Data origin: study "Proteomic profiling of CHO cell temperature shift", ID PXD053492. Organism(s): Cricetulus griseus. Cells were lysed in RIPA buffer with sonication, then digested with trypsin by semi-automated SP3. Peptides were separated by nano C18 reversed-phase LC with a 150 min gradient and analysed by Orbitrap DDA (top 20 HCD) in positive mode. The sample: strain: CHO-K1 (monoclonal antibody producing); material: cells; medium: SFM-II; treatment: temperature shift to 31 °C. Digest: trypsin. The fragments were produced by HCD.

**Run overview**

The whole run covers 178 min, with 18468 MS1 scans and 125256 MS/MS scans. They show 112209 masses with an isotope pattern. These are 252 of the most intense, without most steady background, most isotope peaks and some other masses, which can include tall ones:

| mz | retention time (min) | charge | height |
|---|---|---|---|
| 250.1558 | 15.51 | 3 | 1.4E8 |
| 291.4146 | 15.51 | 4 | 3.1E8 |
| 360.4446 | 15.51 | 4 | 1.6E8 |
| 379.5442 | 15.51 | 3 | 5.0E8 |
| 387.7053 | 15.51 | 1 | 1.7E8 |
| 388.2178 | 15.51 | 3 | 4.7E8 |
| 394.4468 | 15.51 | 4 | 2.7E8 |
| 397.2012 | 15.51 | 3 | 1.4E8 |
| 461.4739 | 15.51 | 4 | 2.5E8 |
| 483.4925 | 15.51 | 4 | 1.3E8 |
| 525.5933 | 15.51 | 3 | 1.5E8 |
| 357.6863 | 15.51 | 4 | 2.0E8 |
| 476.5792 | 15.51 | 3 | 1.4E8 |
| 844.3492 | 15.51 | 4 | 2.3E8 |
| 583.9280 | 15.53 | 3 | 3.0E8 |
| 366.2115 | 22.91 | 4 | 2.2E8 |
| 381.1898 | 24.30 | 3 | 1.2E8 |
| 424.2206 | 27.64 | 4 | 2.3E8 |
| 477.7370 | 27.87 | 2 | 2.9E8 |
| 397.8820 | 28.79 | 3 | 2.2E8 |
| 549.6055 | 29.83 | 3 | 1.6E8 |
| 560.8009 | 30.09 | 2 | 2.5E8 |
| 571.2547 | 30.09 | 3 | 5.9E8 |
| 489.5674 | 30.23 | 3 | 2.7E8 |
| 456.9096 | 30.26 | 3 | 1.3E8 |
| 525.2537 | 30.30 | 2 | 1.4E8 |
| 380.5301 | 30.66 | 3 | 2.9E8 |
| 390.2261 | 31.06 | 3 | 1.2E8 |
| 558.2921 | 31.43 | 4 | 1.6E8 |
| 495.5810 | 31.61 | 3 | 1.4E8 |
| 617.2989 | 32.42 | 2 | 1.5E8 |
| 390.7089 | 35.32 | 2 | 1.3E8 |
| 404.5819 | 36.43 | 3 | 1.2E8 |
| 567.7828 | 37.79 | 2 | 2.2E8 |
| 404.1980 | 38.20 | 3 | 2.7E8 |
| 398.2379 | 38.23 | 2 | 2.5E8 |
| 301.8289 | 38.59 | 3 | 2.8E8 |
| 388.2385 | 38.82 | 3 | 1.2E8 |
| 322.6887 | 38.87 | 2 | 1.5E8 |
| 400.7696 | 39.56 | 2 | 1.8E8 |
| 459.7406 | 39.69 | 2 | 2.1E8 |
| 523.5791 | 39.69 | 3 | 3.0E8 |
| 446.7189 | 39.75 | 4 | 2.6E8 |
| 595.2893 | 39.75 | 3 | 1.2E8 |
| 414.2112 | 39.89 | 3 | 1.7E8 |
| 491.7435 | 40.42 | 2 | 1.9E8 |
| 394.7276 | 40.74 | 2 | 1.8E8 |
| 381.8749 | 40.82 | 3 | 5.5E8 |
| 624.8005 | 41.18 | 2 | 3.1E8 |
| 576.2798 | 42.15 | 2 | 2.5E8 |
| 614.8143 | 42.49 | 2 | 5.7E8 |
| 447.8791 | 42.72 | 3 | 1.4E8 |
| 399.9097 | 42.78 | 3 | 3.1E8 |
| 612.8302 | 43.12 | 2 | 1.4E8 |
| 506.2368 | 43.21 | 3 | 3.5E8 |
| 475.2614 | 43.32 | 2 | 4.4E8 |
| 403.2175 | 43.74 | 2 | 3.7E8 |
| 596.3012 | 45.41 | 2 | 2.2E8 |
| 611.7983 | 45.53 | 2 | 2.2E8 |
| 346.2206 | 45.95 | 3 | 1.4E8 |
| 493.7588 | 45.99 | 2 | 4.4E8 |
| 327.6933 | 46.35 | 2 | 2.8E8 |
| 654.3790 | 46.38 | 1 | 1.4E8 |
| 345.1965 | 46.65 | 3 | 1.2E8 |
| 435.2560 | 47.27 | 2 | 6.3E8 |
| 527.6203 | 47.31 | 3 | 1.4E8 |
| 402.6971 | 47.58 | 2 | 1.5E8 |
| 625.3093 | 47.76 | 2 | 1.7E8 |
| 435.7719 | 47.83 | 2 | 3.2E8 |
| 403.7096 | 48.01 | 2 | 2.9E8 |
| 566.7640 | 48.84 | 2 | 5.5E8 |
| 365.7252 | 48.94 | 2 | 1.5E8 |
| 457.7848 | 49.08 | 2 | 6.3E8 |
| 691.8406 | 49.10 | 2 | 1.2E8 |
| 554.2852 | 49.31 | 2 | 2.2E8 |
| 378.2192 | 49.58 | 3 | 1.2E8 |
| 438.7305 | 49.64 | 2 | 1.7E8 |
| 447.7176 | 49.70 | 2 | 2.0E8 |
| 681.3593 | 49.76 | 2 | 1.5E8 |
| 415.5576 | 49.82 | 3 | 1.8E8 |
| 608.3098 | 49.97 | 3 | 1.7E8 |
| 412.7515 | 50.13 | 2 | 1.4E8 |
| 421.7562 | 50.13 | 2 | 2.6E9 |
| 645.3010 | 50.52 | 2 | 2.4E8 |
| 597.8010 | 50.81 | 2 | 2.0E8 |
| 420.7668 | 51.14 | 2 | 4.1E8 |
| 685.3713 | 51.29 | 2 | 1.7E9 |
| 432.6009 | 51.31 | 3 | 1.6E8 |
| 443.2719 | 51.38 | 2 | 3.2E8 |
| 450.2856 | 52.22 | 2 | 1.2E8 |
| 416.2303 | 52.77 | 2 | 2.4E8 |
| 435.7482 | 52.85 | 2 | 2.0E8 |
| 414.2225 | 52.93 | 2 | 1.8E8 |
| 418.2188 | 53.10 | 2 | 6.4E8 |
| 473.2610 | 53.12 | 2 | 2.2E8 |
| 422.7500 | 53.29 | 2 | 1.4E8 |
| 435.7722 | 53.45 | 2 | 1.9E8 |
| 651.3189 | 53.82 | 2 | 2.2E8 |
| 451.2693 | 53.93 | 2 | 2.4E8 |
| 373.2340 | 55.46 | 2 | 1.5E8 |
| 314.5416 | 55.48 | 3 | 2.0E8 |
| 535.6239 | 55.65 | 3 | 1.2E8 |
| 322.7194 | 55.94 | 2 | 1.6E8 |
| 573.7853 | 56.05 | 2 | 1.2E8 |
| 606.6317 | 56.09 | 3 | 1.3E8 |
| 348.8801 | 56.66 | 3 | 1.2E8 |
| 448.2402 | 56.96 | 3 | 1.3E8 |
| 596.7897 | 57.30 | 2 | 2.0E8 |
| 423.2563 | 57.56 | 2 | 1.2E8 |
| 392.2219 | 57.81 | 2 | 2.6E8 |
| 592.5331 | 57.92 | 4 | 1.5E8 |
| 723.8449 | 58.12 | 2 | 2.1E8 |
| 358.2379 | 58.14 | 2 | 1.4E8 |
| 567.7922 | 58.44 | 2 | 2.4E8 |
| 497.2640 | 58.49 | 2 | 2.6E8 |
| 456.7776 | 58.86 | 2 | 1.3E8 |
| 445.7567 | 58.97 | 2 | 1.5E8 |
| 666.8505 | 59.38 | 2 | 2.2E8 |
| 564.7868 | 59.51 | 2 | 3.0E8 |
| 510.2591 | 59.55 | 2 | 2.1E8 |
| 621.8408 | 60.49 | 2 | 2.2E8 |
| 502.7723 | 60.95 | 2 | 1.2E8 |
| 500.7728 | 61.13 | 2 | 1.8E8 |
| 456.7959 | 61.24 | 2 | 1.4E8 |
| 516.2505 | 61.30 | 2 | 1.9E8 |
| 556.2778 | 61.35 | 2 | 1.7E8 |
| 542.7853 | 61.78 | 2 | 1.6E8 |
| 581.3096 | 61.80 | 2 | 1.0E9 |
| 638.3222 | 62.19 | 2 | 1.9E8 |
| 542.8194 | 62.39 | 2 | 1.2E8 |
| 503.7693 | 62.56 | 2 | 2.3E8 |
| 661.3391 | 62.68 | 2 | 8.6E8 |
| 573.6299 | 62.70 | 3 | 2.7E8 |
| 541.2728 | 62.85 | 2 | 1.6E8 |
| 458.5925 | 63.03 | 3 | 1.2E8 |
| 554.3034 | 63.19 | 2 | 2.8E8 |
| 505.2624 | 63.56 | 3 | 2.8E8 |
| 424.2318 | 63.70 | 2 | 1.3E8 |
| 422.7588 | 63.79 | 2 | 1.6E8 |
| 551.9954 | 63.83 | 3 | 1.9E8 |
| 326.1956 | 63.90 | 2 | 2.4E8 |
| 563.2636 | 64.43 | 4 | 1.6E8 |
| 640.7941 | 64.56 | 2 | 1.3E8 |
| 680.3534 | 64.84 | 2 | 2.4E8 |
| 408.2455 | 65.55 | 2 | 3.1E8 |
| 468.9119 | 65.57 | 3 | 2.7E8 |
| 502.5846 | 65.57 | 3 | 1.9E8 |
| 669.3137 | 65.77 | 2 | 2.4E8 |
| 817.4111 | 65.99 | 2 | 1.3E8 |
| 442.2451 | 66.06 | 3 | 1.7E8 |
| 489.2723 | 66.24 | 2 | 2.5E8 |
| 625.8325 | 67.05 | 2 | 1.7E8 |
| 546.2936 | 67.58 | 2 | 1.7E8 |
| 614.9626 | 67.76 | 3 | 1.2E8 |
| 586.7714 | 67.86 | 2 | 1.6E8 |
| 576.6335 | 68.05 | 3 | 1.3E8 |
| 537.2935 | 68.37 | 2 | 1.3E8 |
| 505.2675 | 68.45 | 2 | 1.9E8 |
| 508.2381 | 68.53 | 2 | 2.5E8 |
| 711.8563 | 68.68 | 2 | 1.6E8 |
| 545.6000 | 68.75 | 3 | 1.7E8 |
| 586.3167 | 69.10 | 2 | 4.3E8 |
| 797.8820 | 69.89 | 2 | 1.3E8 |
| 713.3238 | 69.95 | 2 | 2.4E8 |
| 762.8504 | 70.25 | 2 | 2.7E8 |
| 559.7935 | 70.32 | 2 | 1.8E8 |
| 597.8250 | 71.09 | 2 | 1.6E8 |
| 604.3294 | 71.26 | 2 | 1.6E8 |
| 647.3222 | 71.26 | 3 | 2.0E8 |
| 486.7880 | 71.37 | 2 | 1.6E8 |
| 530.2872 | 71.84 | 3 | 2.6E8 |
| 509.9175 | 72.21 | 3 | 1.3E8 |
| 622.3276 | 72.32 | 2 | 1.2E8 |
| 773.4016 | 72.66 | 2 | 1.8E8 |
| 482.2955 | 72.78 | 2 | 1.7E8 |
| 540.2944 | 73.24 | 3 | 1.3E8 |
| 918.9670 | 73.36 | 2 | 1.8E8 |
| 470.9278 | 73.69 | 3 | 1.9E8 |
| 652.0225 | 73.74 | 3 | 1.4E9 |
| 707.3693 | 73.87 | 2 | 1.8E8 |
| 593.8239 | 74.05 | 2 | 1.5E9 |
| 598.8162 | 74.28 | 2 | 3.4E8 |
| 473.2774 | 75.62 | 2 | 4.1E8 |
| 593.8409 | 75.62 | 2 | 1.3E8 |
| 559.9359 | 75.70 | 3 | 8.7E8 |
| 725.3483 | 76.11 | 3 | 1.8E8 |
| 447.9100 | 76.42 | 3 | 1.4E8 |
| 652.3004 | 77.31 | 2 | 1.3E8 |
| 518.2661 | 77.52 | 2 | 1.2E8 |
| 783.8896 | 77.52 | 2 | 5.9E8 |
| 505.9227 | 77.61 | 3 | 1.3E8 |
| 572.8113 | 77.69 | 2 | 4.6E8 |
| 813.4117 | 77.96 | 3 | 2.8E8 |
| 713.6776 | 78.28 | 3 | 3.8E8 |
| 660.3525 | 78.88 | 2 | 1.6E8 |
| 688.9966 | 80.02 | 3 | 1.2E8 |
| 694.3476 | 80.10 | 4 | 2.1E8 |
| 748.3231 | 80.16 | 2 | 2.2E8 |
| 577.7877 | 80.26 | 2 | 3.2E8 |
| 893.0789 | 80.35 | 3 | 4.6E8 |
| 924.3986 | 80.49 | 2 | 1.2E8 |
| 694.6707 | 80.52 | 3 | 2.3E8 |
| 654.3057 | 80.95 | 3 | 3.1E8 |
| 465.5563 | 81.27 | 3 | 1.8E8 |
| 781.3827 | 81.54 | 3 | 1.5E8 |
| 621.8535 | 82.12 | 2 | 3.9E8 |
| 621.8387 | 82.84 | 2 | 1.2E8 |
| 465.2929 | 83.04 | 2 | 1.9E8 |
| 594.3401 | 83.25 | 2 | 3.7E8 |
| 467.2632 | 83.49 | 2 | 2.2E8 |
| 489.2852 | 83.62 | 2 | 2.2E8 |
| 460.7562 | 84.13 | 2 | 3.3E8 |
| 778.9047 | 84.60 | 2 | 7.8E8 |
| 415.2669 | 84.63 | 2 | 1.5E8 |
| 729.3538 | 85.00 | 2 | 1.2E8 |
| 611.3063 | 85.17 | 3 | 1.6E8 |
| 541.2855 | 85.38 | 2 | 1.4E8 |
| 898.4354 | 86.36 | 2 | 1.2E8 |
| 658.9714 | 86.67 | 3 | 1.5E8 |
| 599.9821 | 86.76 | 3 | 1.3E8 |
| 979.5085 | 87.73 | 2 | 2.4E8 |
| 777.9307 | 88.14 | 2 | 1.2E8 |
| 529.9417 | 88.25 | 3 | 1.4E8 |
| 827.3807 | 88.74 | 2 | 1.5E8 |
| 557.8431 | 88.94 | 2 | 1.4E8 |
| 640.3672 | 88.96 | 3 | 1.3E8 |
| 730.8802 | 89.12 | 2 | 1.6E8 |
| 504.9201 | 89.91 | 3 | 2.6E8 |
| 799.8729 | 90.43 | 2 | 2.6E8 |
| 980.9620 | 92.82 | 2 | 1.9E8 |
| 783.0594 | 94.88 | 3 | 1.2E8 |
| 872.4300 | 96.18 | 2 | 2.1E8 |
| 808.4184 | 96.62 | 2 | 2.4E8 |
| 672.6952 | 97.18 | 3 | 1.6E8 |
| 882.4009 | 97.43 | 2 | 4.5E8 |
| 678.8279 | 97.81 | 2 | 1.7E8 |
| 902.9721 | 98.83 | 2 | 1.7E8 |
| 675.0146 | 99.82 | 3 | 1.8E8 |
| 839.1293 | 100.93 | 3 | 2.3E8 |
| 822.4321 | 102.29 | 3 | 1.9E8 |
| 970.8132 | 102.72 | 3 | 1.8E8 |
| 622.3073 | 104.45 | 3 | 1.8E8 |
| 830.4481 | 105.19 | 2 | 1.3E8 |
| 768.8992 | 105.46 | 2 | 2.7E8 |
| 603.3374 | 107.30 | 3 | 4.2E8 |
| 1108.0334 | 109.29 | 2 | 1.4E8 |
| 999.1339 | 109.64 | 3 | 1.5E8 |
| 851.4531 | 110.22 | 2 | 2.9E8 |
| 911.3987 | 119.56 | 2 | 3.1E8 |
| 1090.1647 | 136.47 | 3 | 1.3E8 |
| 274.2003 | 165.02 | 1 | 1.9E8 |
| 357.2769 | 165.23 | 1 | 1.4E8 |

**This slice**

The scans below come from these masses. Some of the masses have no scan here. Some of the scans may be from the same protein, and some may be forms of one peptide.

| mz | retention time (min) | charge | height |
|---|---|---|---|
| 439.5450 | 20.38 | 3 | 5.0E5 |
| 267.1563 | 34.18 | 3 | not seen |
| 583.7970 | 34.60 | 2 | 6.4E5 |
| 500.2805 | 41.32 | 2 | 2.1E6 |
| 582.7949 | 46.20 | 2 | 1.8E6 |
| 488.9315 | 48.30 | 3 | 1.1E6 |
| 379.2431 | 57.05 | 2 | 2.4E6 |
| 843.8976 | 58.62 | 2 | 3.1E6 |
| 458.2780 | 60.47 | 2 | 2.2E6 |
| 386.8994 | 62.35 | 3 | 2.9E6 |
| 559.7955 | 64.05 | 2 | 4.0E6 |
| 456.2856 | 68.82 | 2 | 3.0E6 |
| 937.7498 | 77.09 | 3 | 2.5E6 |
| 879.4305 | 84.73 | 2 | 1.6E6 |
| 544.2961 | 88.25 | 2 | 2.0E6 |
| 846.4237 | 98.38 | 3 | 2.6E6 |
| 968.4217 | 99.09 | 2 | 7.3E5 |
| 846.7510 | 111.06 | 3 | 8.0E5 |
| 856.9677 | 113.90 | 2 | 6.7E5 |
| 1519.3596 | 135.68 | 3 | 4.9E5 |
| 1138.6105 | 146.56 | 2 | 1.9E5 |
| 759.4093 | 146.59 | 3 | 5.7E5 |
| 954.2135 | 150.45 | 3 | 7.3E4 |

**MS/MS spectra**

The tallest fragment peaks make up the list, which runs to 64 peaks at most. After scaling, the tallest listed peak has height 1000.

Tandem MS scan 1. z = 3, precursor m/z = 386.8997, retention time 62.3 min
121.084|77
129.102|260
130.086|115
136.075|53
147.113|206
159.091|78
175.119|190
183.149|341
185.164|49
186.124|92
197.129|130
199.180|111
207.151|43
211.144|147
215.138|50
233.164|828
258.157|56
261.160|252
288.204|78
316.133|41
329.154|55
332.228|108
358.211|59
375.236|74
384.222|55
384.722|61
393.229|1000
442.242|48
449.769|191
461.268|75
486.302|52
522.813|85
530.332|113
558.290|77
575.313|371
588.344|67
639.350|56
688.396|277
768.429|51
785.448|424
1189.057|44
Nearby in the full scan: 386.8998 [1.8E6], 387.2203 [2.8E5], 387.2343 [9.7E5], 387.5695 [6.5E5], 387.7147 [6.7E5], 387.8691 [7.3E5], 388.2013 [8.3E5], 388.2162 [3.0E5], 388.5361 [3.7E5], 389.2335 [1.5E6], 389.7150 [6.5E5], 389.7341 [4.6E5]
Sequences that fit:
- FILPINEGKK - secure, 99%
Ions assigned:
393.229	y7++
233.164	a2+
785.448	y7+
575.313	y5+
183.149	internal LP-CO
688.396	y6+
129.102	y1-H2O+
261.160	b2+
147.113	y1+
449.769	y8++
211.144	internal LP
130.086	y1-NH3+
332.228	y3+
186.124	internal GK
558.290	y5-NH3+
461.268	y4+
384.222	y7-H2O++
768.429	y7-NH3+

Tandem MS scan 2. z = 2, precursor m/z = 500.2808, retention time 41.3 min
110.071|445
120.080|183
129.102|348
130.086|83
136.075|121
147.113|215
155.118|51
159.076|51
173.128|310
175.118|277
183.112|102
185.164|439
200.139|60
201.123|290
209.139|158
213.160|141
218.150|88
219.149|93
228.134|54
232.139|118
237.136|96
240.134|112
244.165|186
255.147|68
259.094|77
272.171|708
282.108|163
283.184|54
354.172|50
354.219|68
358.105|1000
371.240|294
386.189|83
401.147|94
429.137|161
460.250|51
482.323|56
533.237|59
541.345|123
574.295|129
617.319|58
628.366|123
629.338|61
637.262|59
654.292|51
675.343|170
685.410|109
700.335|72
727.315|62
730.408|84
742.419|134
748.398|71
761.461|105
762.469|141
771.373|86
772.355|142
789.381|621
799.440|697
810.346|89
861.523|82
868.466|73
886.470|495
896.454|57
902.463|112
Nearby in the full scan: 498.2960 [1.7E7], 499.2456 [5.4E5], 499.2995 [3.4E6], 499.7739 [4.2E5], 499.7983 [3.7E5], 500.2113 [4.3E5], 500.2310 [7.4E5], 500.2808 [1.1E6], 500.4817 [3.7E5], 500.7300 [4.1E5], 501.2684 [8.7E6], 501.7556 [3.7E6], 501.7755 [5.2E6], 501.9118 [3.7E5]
Sequences that fit:
- LSGGGSGIPVR - secure, 98%
Ions assigned:
799.440	y9+
886.470	y10+
173.128	a2+
371.240	y3+
201.123	b2+
175.118	y1+
742.419	y8+
541.345	y5+
240.134	b3-H2O+
183.112	b2-H2O+
868.466	y10-H2O+
354.172	b5-H2O+

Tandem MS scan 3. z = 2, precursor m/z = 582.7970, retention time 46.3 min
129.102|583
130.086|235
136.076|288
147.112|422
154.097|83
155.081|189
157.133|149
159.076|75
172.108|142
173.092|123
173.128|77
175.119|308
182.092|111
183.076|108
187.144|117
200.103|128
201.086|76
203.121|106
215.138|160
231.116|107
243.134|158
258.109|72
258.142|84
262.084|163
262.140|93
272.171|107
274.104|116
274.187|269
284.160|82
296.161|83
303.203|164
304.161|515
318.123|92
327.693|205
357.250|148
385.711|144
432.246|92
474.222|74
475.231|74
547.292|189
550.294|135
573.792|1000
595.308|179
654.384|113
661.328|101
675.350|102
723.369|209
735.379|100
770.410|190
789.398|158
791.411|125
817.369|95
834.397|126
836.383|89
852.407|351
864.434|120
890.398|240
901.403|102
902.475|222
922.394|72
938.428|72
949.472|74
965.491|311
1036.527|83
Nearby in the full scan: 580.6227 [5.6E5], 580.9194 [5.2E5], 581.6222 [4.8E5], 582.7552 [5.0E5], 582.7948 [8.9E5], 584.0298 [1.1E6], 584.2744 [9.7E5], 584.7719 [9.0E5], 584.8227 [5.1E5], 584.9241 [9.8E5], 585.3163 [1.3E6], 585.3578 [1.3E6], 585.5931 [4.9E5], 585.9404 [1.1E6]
Sequences that fit:
- QALEQYEGVK - secure, 99%
Ions assigned:
573.792	p-H2O++
129.102	y1-H2O+
147.112	y1+
852.407	y7+
965.491	y8+
136.076	imm Y
130.086	y1-NH3+
723.369	y6+
595.308	y5+
303.203	y3+
172.108	a2+
200.103	b2+
834.397	y7-H2O+
182.092	b2-H2O+
183.076	b2-NH3+
901.403	b8-H2O+
432.246	y4+
296.161	b3-NH3+
1036.527	y9+

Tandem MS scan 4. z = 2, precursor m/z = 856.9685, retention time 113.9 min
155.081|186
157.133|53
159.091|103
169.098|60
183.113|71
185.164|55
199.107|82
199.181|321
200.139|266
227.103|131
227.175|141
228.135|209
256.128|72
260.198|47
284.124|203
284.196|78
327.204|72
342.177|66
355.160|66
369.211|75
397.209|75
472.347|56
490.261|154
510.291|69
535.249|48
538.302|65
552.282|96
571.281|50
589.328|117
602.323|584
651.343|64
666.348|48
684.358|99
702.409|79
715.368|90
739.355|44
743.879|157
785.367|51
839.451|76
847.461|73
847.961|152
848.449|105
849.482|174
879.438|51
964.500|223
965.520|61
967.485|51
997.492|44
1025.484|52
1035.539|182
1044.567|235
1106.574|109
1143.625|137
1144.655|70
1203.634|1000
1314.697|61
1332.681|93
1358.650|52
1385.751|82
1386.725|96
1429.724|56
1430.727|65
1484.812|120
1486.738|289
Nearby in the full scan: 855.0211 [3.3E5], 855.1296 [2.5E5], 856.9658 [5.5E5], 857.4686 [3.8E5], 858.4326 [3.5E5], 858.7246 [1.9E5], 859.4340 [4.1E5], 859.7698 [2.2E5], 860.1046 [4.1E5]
Sequences that fit:
- LLGPEPAADFLVSVER - probable, 90%
Ions assigned:
1203.634	y11+
602.323	y11++
199.181	a2+
1486.738	y14+
964.500	y8+
284.124	internal GPE
155.081	internal GP
1035.539	y9+
849.482	y7+
743.879	y14++
490.261	y4+
847.961	p-H2O++
227.175	b2+
227.103	internal PE
589.328	y5+
1106.574	y10+
848.449	p-NH3++
1332.681	y12+
715.368	y13++
199.107	internal PE-CO
702.409	y6+
284.196	b3+
397.209	internal LGPE
510.291	b5+
355.160	internal PAAD
1430.727	y13+ M+1
169.098	internal PA
1429.724	y13+

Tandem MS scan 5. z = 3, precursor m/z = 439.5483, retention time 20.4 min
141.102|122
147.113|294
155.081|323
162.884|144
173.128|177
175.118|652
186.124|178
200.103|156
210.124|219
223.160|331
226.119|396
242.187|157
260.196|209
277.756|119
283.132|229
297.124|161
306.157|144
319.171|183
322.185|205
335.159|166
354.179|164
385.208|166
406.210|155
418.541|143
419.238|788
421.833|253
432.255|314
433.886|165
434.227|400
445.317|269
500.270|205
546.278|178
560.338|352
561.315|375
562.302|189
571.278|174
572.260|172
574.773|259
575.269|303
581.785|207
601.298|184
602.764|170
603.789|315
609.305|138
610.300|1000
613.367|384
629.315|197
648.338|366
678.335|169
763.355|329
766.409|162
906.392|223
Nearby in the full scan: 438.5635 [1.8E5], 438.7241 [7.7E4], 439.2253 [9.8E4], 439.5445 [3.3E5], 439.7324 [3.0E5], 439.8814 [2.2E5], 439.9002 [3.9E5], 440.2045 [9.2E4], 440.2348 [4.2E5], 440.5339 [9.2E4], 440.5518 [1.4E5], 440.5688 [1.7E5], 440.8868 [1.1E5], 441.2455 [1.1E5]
Sequences that fit:
- PGAAEKDSELSGR - probable, 90%
Ions assigned:
610.300	y12++
175.118	y1+
226.119	b3+
648.338	y6+
763.355	y7+
155.081	b2+
432.255	y4+
581.785	y11++
601.298	y12-H2O++
319.171	y3+
546.278	y10++
335.159	b7++
200.103	internal GAA

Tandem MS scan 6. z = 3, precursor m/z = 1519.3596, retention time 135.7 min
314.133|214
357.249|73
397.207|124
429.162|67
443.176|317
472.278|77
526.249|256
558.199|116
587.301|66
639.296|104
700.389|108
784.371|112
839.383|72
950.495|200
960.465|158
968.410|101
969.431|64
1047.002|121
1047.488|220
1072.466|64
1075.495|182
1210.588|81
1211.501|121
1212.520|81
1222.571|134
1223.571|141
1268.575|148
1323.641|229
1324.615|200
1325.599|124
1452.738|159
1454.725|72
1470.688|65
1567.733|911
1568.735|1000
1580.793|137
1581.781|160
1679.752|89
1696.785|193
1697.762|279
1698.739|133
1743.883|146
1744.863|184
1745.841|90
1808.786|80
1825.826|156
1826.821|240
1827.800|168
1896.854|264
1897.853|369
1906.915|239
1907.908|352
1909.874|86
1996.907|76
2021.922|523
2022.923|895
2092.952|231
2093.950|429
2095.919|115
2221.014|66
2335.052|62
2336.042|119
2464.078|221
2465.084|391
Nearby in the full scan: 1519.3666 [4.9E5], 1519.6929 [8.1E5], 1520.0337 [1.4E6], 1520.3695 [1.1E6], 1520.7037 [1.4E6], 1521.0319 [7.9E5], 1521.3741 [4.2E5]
Sequences that fit:
- ITVEDALAHPYLEQYYDPTDEPVAEEPFTFDMELDDLPK - secure, 99%
Ions assigned:
1568.735	y13+ M+1
1567.733	y13+
2022.923	b17+ M+1
2021.922	b17+
2093.950	y18+ M+1
2465.084	b21+ M+1
1897.853	y16+ M+1
1907.908	b16+ M+1
443.176	internal PTDE
1896.854	y16+
526.249	internal PVAEE
1826.821	y15+ M+1
1906.915	b16+
2092.952	y18+
2464.078	b21+
314.133	internal DPT
950.495	b9+
1696.785	y14+
1075.495	y9+
1452.738	b13+
960.465	y8+
1825.826	y15+
1743.883	b15+
1223.571	b21-H2O++
1580.793	b14+
1222.571	y10+
1325.599	y23++
397.207	internal EPVA
1047.002	y18++
2336.042	b20+ M+1
784.371	y13++
700.389	y6+
639.296	internal PTDEPV
1679.752	y14-NH3+
1210.588	b11+
1808.786	y15-NH3+
472.278	y4+
357.249	y3+
429.162	internal DPTD
587.301	y5+
1470.688	y12+
2335.052	b20+

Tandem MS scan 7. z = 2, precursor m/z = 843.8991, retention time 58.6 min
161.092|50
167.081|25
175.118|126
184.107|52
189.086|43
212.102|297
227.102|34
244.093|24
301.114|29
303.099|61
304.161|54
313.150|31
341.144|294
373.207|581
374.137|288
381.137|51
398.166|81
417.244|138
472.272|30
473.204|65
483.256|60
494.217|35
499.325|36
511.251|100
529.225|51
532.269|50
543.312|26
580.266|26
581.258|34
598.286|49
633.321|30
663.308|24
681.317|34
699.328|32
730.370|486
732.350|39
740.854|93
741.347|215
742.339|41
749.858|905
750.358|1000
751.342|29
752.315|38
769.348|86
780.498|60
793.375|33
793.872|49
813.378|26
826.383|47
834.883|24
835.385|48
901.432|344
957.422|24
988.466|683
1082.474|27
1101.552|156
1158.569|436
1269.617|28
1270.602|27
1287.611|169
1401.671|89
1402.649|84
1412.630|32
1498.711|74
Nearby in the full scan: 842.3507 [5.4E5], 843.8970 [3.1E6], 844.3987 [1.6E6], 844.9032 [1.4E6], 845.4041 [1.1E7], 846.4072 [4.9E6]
Sequences that fit:
- TSPNEGLSGNPTDLER - secure, 99%
Ions assigned:
750.358	y14++ M+1
749.858	y14++
988.466	y9+
730.370	y6+
1158.569	y11+
901.432	y8+
212.102	internal PN
341.144	internal PNE
741.347	y14-NH3++
1287.611	y12+
1101.552	y10+
417.244	y3+
175.118	y1+
511.251	internal PNEGL
740.854	y14-H2O++
1401.671	y13+
398.166	internal PNEG
1498.711	y14+
304.161	y2+
184.107	internal PN-CO
529.225	b5+
161.092	a2+
532.269	y4+
793.872	y15++ M+1
835.385	p-NH3++
189.086	b2+
681.317	b7-H2O+
793.375	y15++
699.328	b7+
313.150	internal NPT
633.321	y5+
301.114	internal NEG
957.422	b10+
244.093	internal NE
834.883	p-H2O++

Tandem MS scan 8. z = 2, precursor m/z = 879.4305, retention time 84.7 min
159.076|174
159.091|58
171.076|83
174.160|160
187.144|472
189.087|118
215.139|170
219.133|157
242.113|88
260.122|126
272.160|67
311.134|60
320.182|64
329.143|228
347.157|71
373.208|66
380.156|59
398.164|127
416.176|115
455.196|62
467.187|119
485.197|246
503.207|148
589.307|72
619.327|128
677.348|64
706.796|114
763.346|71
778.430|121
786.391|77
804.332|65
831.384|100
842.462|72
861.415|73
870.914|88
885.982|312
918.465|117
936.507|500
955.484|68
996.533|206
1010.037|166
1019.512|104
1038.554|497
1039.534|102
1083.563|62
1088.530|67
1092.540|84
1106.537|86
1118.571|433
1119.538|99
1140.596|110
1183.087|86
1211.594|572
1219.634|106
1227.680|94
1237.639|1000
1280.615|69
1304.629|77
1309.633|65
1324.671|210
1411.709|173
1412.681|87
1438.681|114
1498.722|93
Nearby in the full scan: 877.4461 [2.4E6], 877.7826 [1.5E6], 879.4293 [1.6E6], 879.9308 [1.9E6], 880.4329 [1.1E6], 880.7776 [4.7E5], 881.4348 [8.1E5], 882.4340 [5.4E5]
Sequences that fit:
- SATSSSPGSPLHSLETSL - favoured, 70%
- SATSSSPGSPIHSLETSL - outside chance, 30%
Leucine and isoleucine cannot be told apart here.
Ions assigned, assuming the first:
1237.639	y12+
329.143	b4-H2O+
1324.671	y13+
996.533	y9+
159.076	b2+
1411.709	y14+
219.133	y2+
503.207	b6-H2O+
619.327	y12++
260.122	b3+
416.176	b5-H2O+
1438.681	b15+
1140.596	y11+
1219.634	y12-H2O+
1498.722	y15+
242.113	b3-H2O+
870.914	p-NH3++
786.391	y7+
589.307	internal PGSPLH
347.157	b4+
1309.633	b14+
320.182	y3+
1083.563	y10+

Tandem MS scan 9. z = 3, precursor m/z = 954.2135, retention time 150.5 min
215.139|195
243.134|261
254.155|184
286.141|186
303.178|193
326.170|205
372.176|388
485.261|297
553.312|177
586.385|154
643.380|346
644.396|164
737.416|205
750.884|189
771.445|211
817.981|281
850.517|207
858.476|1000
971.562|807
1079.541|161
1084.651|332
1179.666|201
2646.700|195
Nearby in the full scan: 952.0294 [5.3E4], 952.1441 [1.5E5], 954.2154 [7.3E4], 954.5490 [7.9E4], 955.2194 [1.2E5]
Sequences that fit:
- LEELPVELGGLALLTDLLLSQNLLQR - probable, 90%
Ions assigned:
858.476	y7+
971.562	y8+
372.176	b3+
643.380	y5+
1084.651	y9+
485.261	b4+
243.134	b2+
771.445	y6+
326.170	internal PVE
215.139	a2+
303.178	y2+

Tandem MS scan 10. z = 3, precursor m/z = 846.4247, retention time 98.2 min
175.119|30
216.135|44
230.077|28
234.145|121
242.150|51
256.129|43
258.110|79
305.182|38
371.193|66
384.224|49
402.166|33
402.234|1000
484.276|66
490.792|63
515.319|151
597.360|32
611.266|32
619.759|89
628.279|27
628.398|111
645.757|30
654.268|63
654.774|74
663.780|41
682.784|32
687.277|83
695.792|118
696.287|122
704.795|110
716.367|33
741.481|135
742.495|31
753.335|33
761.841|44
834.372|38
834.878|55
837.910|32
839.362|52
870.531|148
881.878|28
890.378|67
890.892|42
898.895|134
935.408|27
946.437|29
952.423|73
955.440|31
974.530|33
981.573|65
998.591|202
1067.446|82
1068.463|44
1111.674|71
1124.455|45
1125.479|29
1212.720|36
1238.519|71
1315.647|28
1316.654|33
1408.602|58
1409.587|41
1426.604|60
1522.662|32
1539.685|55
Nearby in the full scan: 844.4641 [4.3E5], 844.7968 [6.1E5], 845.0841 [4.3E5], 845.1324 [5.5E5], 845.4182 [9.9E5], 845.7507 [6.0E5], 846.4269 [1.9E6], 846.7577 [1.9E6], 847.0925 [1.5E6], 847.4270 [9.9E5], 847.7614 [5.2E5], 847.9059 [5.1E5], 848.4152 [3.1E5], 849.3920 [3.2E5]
Sequences that fit:
- NGPGFHNDIDGNSTIQELLIPASK - secure, 99%
Ions assigned:
402.234	y4+
998.591	y9+
515.319	y5+
870.531	y8+
741.481	y7+
898.895	b17++
234.145	y2+
628.398	y6+
704.795	b14-H2O++
619.759	b12++
1067.446	b10+
258.110	internal QE
654.774	b13-NH3++
952.423	b9+
1111.674	y10+
1238.519	b12+
890.378	b17-NH3++
484.276	internal IQEL
371.193	internal IQE
981.573	y9-NH3+
490.792	y9-H2O++
654.268	b13-H2O++
1426.604	b14+
1408.602	b14-H2O+
1539.685	b15+
834.878	b16++ M+1
242.150	internal IQ
384.224	y4-H2O+
761.841	b15-NH3++
216.135	y2-H2O+
256.129	internal PAS
1409.587	b14-NH3+
305.182	y3+
834.372	b16++
1212.720	y11+
1522.662	b15-NH3+
955.440	b18++
946.437	b18-H2O++
230.077	internal ND
935.408	b9-NH3+

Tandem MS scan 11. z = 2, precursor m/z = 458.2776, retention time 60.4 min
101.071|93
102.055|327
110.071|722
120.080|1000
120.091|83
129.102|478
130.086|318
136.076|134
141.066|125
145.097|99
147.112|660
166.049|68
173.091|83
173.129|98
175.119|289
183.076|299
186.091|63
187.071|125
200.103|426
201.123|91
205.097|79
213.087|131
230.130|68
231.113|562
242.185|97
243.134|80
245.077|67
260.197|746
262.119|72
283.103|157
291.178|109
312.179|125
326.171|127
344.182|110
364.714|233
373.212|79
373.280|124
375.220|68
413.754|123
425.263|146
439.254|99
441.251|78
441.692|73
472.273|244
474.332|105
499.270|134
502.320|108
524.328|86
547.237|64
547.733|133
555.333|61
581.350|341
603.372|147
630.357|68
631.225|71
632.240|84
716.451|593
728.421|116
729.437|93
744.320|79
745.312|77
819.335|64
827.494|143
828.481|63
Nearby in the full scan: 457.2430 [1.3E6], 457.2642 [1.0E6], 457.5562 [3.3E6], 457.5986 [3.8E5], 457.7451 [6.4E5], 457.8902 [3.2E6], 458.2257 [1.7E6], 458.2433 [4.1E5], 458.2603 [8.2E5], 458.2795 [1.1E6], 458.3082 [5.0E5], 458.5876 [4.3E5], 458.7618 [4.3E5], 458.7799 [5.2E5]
Sequences that fit:
- AQLETILK - secure, 99%
Ions assigned:
260.197	y2+
147.112	y1+
716.451	y6+
129.102	y1-H2O+
200.103	b2+
102.055	imm E
130.086	y1-NH3+
183.076	b2-NH3+
603.372	y5+
827.494	y7-NH3+
326.171	internal LET-H2O
373.280	y3+
413.754	y7-H2O++
344.182	internal LET
474.332	y4+
242.185	y2-H2O+
101.071	imm Q

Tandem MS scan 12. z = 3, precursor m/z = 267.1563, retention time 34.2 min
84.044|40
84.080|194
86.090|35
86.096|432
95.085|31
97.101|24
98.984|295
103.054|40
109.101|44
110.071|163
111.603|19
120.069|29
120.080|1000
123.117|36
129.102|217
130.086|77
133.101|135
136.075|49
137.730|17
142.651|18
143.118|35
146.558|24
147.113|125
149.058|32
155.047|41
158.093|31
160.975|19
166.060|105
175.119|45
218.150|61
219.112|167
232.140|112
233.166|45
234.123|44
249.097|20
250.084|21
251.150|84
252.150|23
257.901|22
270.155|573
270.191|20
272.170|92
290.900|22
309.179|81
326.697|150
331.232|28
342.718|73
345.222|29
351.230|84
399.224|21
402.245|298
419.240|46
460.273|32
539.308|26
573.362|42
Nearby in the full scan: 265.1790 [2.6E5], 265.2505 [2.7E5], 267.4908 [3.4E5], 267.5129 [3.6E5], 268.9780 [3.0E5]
Sequences that fit:
- FIHGIGR - secure, 99%
Ions assigned:
120.080	imm F
270.155	y5++
86.096	imm L/I
402.245	y4+
110.071	imm H
326.697	y6++
232.140	y2+
251.150	internal IH
175.119	y1+
233.166	a2+
158.093	y1-NH3+
345.222	y3+
539.308	y5+

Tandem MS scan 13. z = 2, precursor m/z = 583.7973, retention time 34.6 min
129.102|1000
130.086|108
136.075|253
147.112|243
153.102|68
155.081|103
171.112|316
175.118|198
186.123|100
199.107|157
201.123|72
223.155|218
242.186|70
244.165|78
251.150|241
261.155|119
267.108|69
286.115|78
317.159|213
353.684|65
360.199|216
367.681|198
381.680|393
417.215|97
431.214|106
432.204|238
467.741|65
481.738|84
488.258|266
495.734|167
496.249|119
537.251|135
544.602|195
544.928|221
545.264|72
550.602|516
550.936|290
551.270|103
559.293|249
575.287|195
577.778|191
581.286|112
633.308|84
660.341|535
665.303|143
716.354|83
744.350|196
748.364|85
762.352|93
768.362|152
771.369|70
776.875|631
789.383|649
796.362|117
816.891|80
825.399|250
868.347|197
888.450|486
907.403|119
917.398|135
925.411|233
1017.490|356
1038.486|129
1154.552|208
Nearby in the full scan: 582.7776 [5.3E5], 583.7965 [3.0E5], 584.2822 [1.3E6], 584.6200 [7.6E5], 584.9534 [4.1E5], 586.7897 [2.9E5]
Sequences that fit:
- KLEMATNMTK - probable, 90%
Ions assigned:
129.102	y1-H2O+
147.112	y1+
925.411	y8+
575.287	p-NH3++
1038.486	y9+
907.403	y8-H2O+
796.362	y7+
130.086	y1-NH3+
771.369	b7-NH3+
242.186	b2+

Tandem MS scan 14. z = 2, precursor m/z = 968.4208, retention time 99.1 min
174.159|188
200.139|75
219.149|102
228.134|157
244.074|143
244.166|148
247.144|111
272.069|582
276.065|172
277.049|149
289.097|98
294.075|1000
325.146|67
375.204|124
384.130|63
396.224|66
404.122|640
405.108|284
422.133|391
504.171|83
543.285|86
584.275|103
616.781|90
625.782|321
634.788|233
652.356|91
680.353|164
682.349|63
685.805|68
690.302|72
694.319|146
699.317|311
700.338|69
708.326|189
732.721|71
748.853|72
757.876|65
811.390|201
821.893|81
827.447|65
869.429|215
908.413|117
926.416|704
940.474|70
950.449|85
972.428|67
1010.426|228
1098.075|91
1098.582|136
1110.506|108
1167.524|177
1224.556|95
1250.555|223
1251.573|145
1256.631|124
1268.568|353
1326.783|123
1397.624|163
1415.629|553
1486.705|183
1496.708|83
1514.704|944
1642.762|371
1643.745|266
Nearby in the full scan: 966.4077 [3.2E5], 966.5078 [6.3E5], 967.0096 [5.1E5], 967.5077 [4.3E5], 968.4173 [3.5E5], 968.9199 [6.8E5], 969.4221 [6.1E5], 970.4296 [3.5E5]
Sequences that fit:
- GPQLFHMDPSGTFVQC[Carbamidomethyl]D - secure, 99%
Ions assigned:
294.075	y2+
1514.704	b14+
926.416	b8+
404.122	y3-H2O+
1415.629	b13+
422.133	y3+
1642.762	b15+
1268.568	b12+
625.782	b12-H2O++
699.317	b13-H2O++
405.108	y3-NH3+
634.788	b12++
1010.426	y9+
1250.555	b12-H2O+
811.390	b7+
708.326	b13++
1486.705	a14+
1167.524	b11+
276.065	y2-H2O+
680.353	b6+
1397.624	b13-H2O+
228.134	internal VQ
375.204	internal FVQ
908.413	b8-H2O+
247.144	internal FV
1110.506	b10+
219.149	internal FV-CO
289.097	internal QC[Carbamidomethyl]
652.356	a6+
543.285	b5+
1496.708	b14-H2O+
504.171	y4-NH3+
821.893	b15++
200.139	internal VQ-CO
748.853	b14-H2O++
396.224	b4+
384.130	internal HMD

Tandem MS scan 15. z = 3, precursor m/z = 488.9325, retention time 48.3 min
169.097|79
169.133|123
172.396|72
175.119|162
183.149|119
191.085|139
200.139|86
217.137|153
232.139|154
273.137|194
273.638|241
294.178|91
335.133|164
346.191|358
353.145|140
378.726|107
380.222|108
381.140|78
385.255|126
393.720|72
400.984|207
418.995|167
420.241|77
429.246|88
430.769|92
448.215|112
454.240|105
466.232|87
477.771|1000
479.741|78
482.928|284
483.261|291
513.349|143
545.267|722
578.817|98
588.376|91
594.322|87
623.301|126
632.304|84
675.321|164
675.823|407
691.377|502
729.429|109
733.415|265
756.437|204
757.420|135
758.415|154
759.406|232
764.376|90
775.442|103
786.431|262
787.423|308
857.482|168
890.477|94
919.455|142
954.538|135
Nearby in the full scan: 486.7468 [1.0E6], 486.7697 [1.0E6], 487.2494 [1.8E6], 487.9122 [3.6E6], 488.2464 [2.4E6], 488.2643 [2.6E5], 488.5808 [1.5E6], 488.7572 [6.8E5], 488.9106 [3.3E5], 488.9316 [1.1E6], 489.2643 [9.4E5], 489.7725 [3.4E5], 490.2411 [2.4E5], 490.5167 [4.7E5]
Sequences that fit:
- QDGPLPTGADKPLR - probable, 85%
Ions assigned:
477.771	y9++
483.261	p-NH3+++
482.928	p-H2O+++
756.437	y7+
857.482	y8+
175.119	y1+
513.349	y4+
954.538	y9+
385.255	y3+
378.726	y7++
429.246	y8++
381.140	b4-NH3+
420.241	y8-H2O++

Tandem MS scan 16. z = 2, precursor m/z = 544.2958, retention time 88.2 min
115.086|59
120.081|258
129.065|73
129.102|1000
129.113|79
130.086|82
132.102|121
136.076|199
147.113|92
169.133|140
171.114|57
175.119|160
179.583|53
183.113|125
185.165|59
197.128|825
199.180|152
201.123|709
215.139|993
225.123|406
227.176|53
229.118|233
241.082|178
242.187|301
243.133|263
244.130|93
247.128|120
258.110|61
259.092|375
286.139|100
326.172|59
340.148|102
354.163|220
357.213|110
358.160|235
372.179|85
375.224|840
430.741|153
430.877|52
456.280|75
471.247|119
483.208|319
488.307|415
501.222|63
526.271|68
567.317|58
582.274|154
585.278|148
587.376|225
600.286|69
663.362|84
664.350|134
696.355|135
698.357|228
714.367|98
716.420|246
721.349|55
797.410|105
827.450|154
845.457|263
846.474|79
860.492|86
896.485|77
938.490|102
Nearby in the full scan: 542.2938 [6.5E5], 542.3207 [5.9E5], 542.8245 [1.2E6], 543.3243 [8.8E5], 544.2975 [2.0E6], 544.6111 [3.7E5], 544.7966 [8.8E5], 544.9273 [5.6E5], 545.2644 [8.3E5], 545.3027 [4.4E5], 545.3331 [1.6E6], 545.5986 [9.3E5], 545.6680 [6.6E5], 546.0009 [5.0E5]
Sequences that fit:
- ELEEVIKDI - secure, 99%
Ions assigned:
215.139	a2+
375.224	y3+
488.307	y4+
225.123	b2-H2O+
259.092	internal EE
483.208	b4-H2O+
242.187	internal IK
845.457	y7+
243.133	b2+
716.420	y6+
358.160	internal EEV
229.118	y2-H2O+
587.376	y5+
354.163	b3-H2O+
241.082	internal EE-H2O
582.274	b5-H2O+
827.450	y7-H2O+
132.102	y1+
247.128	y2+
471.247	internal LEEV
357.213	y3-H2O+
938.490	b8-H2O+
340.148	internal EEV-H2O
244.130	internal KD
372.179	b3+
456.280	internal VIKD
600.286	b5+
501.222	b4+

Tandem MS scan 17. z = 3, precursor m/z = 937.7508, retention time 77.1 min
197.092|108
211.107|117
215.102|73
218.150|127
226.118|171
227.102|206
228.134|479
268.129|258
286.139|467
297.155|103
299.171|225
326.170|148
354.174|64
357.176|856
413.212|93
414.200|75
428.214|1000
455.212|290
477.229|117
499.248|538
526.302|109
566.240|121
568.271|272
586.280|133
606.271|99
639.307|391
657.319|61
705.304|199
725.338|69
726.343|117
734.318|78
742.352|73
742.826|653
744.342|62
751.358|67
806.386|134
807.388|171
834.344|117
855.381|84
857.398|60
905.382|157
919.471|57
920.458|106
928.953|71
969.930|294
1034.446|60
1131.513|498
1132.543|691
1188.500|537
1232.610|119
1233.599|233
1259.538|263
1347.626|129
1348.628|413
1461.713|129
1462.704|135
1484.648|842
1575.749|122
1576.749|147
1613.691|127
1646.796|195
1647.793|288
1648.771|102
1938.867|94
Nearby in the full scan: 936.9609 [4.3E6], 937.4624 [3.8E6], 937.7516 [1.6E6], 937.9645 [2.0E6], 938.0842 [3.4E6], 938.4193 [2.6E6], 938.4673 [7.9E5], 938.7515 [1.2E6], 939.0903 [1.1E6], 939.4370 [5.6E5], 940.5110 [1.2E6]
Sequences that fit:
- [Acetyl]-ATAAAASASEPEVEPQAGPEAEGGEDEAK - secure, 99%
Ions assigned:
428.214	b5+
357.176	b4+
1484.648	y15+
742.826	y15++
499.248	b6+
1188.500	y12+
286.139	b3+
639.307	b8-H2O+
969.930	y19++
455.212	internal EPEV
568.271	b7-H2O+
1259.538	y13+
268.129	b3-H2O+
227.102	internal EP
705.304	y7+
226.118	internal PQ
905.382	y9+
326.170	internal PEV
586.280	b7+
1613.691	y16+
218.150	y2+
566.240	y11++
726.343	b9-H2O+
834.344	y8+
197.092	b2-H2O+
297.155	internal PQA
1938.867	y19+
855.381	b10-H2O+
734.318	y15-NH3++
215.102	b2+
354.174	internal PQAG
657.319	b8+
Probably co-isolated: VQANLDTPDISIEGSDAK (2+, m/z 936.96): b2+ 228.134, b3+ 299.171, b4+ 413.212, y5+ 477.229, y6+ 606.271, y8+ 806.386, y9+ 919.471, y13+ 1347.626

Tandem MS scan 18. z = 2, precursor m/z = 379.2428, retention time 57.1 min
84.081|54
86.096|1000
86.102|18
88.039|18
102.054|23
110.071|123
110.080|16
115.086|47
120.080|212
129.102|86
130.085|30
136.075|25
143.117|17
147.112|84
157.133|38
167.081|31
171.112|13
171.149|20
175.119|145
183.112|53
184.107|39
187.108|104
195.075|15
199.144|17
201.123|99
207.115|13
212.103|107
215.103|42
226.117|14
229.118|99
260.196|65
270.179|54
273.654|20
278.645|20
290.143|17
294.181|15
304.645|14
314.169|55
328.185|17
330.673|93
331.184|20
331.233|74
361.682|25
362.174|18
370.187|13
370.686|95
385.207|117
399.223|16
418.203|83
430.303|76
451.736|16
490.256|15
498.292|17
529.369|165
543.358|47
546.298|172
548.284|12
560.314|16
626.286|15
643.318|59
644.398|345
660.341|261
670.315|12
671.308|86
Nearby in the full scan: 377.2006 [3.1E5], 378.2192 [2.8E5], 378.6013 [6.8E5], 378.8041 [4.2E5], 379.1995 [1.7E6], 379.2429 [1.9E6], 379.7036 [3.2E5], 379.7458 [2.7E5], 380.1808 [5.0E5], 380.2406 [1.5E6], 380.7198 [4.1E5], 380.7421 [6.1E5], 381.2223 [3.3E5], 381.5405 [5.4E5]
Sequences that fit:
- IDVVAIK - secure, 99%
Ions assigned:
86.096	imm L/I
644.398	y6+
529.369	y5+
385.207	internal DVVA
187.108	internal DV-CO
201.123	a2+
229.118	b2+
129.102	y1-H2O+
147.112	y1+
430.303	y4+
331.233	y3+
260.196	y2+
314.169	internal DVV
270.179	internal VVA
84.081	imm K-NH3
215.103	internal DV
130.085	y1-NH3+
171.149	internal VV-CO
88.039	imm D
498.292	b5+
143.117	internal VA-CO
199.144	internal VV
328.185	b3+
171.112	internal VA

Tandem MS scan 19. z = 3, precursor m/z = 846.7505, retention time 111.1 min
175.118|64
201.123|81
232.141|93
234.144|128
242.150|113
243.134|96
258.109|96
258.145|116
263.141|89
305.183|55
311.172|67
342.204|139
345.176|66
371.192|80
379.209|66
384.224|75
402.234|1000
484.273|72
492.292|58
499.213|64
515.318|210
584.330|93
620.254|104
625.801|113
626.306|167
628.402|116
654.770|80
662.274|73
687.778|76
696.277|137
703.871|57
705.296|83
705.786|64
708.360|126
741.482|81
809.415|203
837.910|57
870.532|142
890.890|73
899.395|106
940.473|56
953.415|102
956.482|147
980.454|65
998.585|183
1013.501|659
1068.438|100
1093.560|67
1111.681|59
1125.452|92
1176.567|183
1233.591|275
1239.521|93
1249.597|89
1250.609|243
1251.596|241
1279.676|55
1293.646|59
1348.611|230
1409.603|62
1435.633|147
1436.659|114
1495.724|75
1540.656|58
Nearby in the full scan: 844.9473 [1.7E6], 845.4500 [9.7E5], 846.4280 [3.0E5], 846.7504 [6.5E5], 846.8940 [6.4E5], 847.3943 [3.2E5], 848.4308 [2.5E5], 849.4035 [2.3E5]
Against scan 10, this peptide measures about 0.98 Da heavier. Shared peaks include scan 10's y3+, y4+, y5+, y6+, y7+, y8+, y9+ and y10+. Moved by the same mass, divided by the ion's charge: scan 10's b9+ to 953.415, b10+ to 1068.438, b12+ to 1239.521, b12++ to 620.254, b15+ to 1540.656.
Sequences that fit:
- N[Deamidated]GPGFHNDIDGNSTIQELLIPASK - favoured, 80%
- NGPGFHN[Deamidated]DIDGNSTIQELLIPASK - outside chance, 10%
The site of the modification is ambiguous.
Ions assigned, assuming the first:
402.234	y4+
515.318	y5+
998.585	y9+
870.532	y8+
234.144	y2+
628.402	y6+
899.395	b17++
620.254	b12++
953.415	b9+
1068.438	b10+
1239.521	b12+
1125.452	b11+
705.296	b14-H2O++
741.482	y7+
654.770	b13-H2O++
371.192	internal IQE
384.224	y4-H2O+
890.890	b17-NH3++
484.273	internal IQEL
705.786	b14-NH3++
1111.681	y10+
1540.656	b15+
305.183	y3+

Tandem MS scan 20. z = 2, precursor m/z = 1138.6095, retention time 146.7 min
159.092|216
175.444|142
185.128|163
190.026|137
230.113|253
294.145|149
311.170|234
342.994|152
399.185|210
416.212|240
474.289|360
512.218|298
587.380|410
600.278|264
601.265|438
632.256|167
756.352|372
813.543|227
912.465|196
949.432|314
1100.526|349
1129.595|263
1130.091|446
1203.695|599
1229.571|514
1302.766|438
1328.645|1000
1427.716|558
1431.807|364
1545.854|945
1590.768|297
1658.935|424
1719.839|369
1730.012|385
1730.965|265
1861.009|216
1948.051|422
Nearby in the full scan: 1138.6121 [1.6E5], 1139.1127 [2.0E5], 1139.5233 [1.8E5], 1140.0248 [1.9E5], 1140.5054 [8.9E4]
Sequences that fit:
- QTVSMAINEVFNELILDVLK - secure, 99%
Ions assigned:
1545.854	y13+
1203.695	y10+
1130.091	p-NH3++
601.265	b6-NH3+
1302.766	y11+
1658.935	y14+
1948.051	y17+
587.380	y5+
1431.807	y12+
474.289	y4+
600.278	b6-H2O+
230.113	b2+
416.212	b4+
311.170	b3-H2O+
813.543	y7+
1861.009	y16+
399.185	b4-NH3+
185.128	internal AI

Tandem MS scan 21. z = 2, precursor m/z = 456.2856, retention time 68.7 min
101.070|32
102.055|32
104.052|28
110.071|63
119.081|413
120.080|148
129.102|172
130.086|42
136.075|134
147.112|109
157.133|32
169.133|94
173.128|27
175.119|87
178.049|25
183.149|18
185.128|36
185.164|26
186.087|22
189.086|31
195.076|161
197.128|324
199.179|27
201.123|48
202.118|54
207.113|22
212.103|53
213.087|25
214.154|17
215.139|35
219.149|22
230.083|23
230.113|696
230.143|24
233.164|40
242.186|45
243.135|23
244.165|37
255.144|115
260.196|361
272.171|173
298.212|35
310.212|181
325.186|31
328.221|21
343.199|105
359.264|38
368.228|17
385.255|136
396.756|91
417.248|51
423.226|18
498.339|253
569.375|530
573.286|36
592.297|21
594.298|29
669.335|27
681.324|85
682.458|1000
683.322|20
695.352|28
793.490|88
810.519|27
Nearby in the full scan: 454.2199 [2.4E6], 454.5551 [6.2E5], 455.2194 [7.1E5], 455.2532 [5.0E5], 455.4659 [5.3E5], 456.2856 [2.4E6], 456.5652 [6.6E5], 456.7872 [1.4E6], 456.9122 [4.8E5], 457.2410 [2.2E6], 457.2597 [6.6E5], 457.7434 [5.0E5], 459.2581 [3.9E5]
Sequences that fit:
- TQLALLPR - secure, 99%
Ions assigned:
682.458	y6+
230.113	b2+
569.375	y5+
498.339	y4+
272.171	y2+
385.255	y3+
255.144	y2-NH3+
343.199	b3+
793.490	y7-NH3+
175.119	y1+
202.118	a2+
212.103	b2-H2O+
185.128	internal LA
298.212	internal LAL
157.133	internal LA-CO
101.070	imm Q
325.186	b3-H2O+
810.519	y7+
213.087	b2-NH3+
368.228	y3-NH3+

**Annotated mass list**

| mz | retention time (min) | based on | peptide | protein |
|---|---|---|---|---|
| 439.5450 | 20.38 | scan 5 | PGAAEKDSELSGR | Eif2b2 |
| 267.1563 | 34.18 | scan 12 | FIHGIGR | Sepsecs |
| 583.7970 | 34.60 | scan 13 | KLEMATNMTK | Swap70 |
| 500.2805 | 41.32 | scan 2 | LSGGGSGIPVR | Naglu |
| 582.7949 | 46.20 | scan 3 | QALEQYEGVK | Swap70 |
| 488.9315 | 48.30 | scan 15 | QDGPLPTGADKPLR | Fubp3 |
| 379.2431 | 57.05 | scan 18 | IDVVAIK | Krr1 |
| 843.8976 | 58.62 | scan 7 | TSPNEGLSGNPTDLER | Atp2b1 |
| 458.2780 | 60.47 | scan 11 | AQLETILK | Eps15l1 |
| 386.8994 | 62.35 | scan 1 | FILPINEGKK | Sbds |
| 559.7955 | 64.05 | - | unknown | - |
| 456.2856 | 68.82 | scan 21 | TQLALLPR | Spliceosome associated factor 3, U4/U6 recycling protein (A0A9J7FYV1) |
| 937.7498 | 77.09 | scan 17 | [Acetyl]-ATAAAASASEPEVEPQAGPEAEGGEDEAK | Spliceosome associated factor 3, U4/U6 recycling protein (A0A9J7FYV1) |
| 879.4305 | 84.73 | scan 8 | SATSSSPGSPLHSLETSL (I or L uncertain) | Atp2b1 |
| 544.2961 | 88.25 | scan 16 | ELEEVIKDI | Psma5 |
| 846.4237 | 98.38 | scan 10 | NGPGFHNDIDGNSTIQELLIPASK | Fubp3 |
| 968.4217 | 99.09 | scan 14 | GPQLFHMDPSGTFVQC[Carbamidomethyl]D | Psma5 |
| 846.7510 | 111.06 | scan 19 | N[Deamidated]GPGFHNDIDGNSTIQELLIPASK (site uncertain) | Fubp3 |
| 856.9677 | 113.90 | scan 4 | LLGPEPAADFLVSVER | Naglu |
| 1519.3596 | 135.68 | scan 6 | ITVEDALAHPYLEQYYDPTDEPVAEEPFTFDMELDDLPK | Mapk3 |
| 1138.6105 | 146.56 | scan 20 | QTVSMAINEVFNELILDVLK | Swap70 |
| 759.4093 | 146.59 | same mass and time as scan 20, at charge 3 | QTVSMAINEVFNELILDVLK | Swap70 |
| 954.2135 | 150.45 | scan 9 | LEELPVELGGLALLTDLLLSQNLLQR | Scrib |

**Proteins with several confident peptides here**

- Scans 2 and 4: 2 peptides of Alpha-N-acetylglucosaminidase (Naglu, G3HLX3). These scans cover residues 37-52 and 65-75 of its 740 residues.
- Scans 3, 13 and 20: 3 peptides of Switch-associated protein 70 (Swap70, G3I801). These scans cover residues 194-213, 512-521 and 523-532 of its 585 residues.
- Scans 7 and 8: 2 peptides of Calcium-transporting ATPase (Atp2b1, A0A8C2MK36). These scans cover residues 65-80 and 1241-1258 of its 1258 residues.
- Scans 10, 15 and 19: 2 peptides of Far upstream element (FUSE) binding protein 3 (Fubp3, A0A8C2LXA1). These scans cover residues 150-173 and 200-213 of its 568 residues.
- Scans 14 and 16: 2 peptides of Proteasome subunit alpha type (Psma5, A0A061IPM3). These scans cover residues 150-166 and 233-241 of its 241 residues.
- Scans 17 and 21: 2 peptides of Spliceosome associated factor 3, U4/U6 recycling protein (LOC100762447, A0A9J7FYV1). These scans cover residues 2-30 and 929-936 of its 980 residues.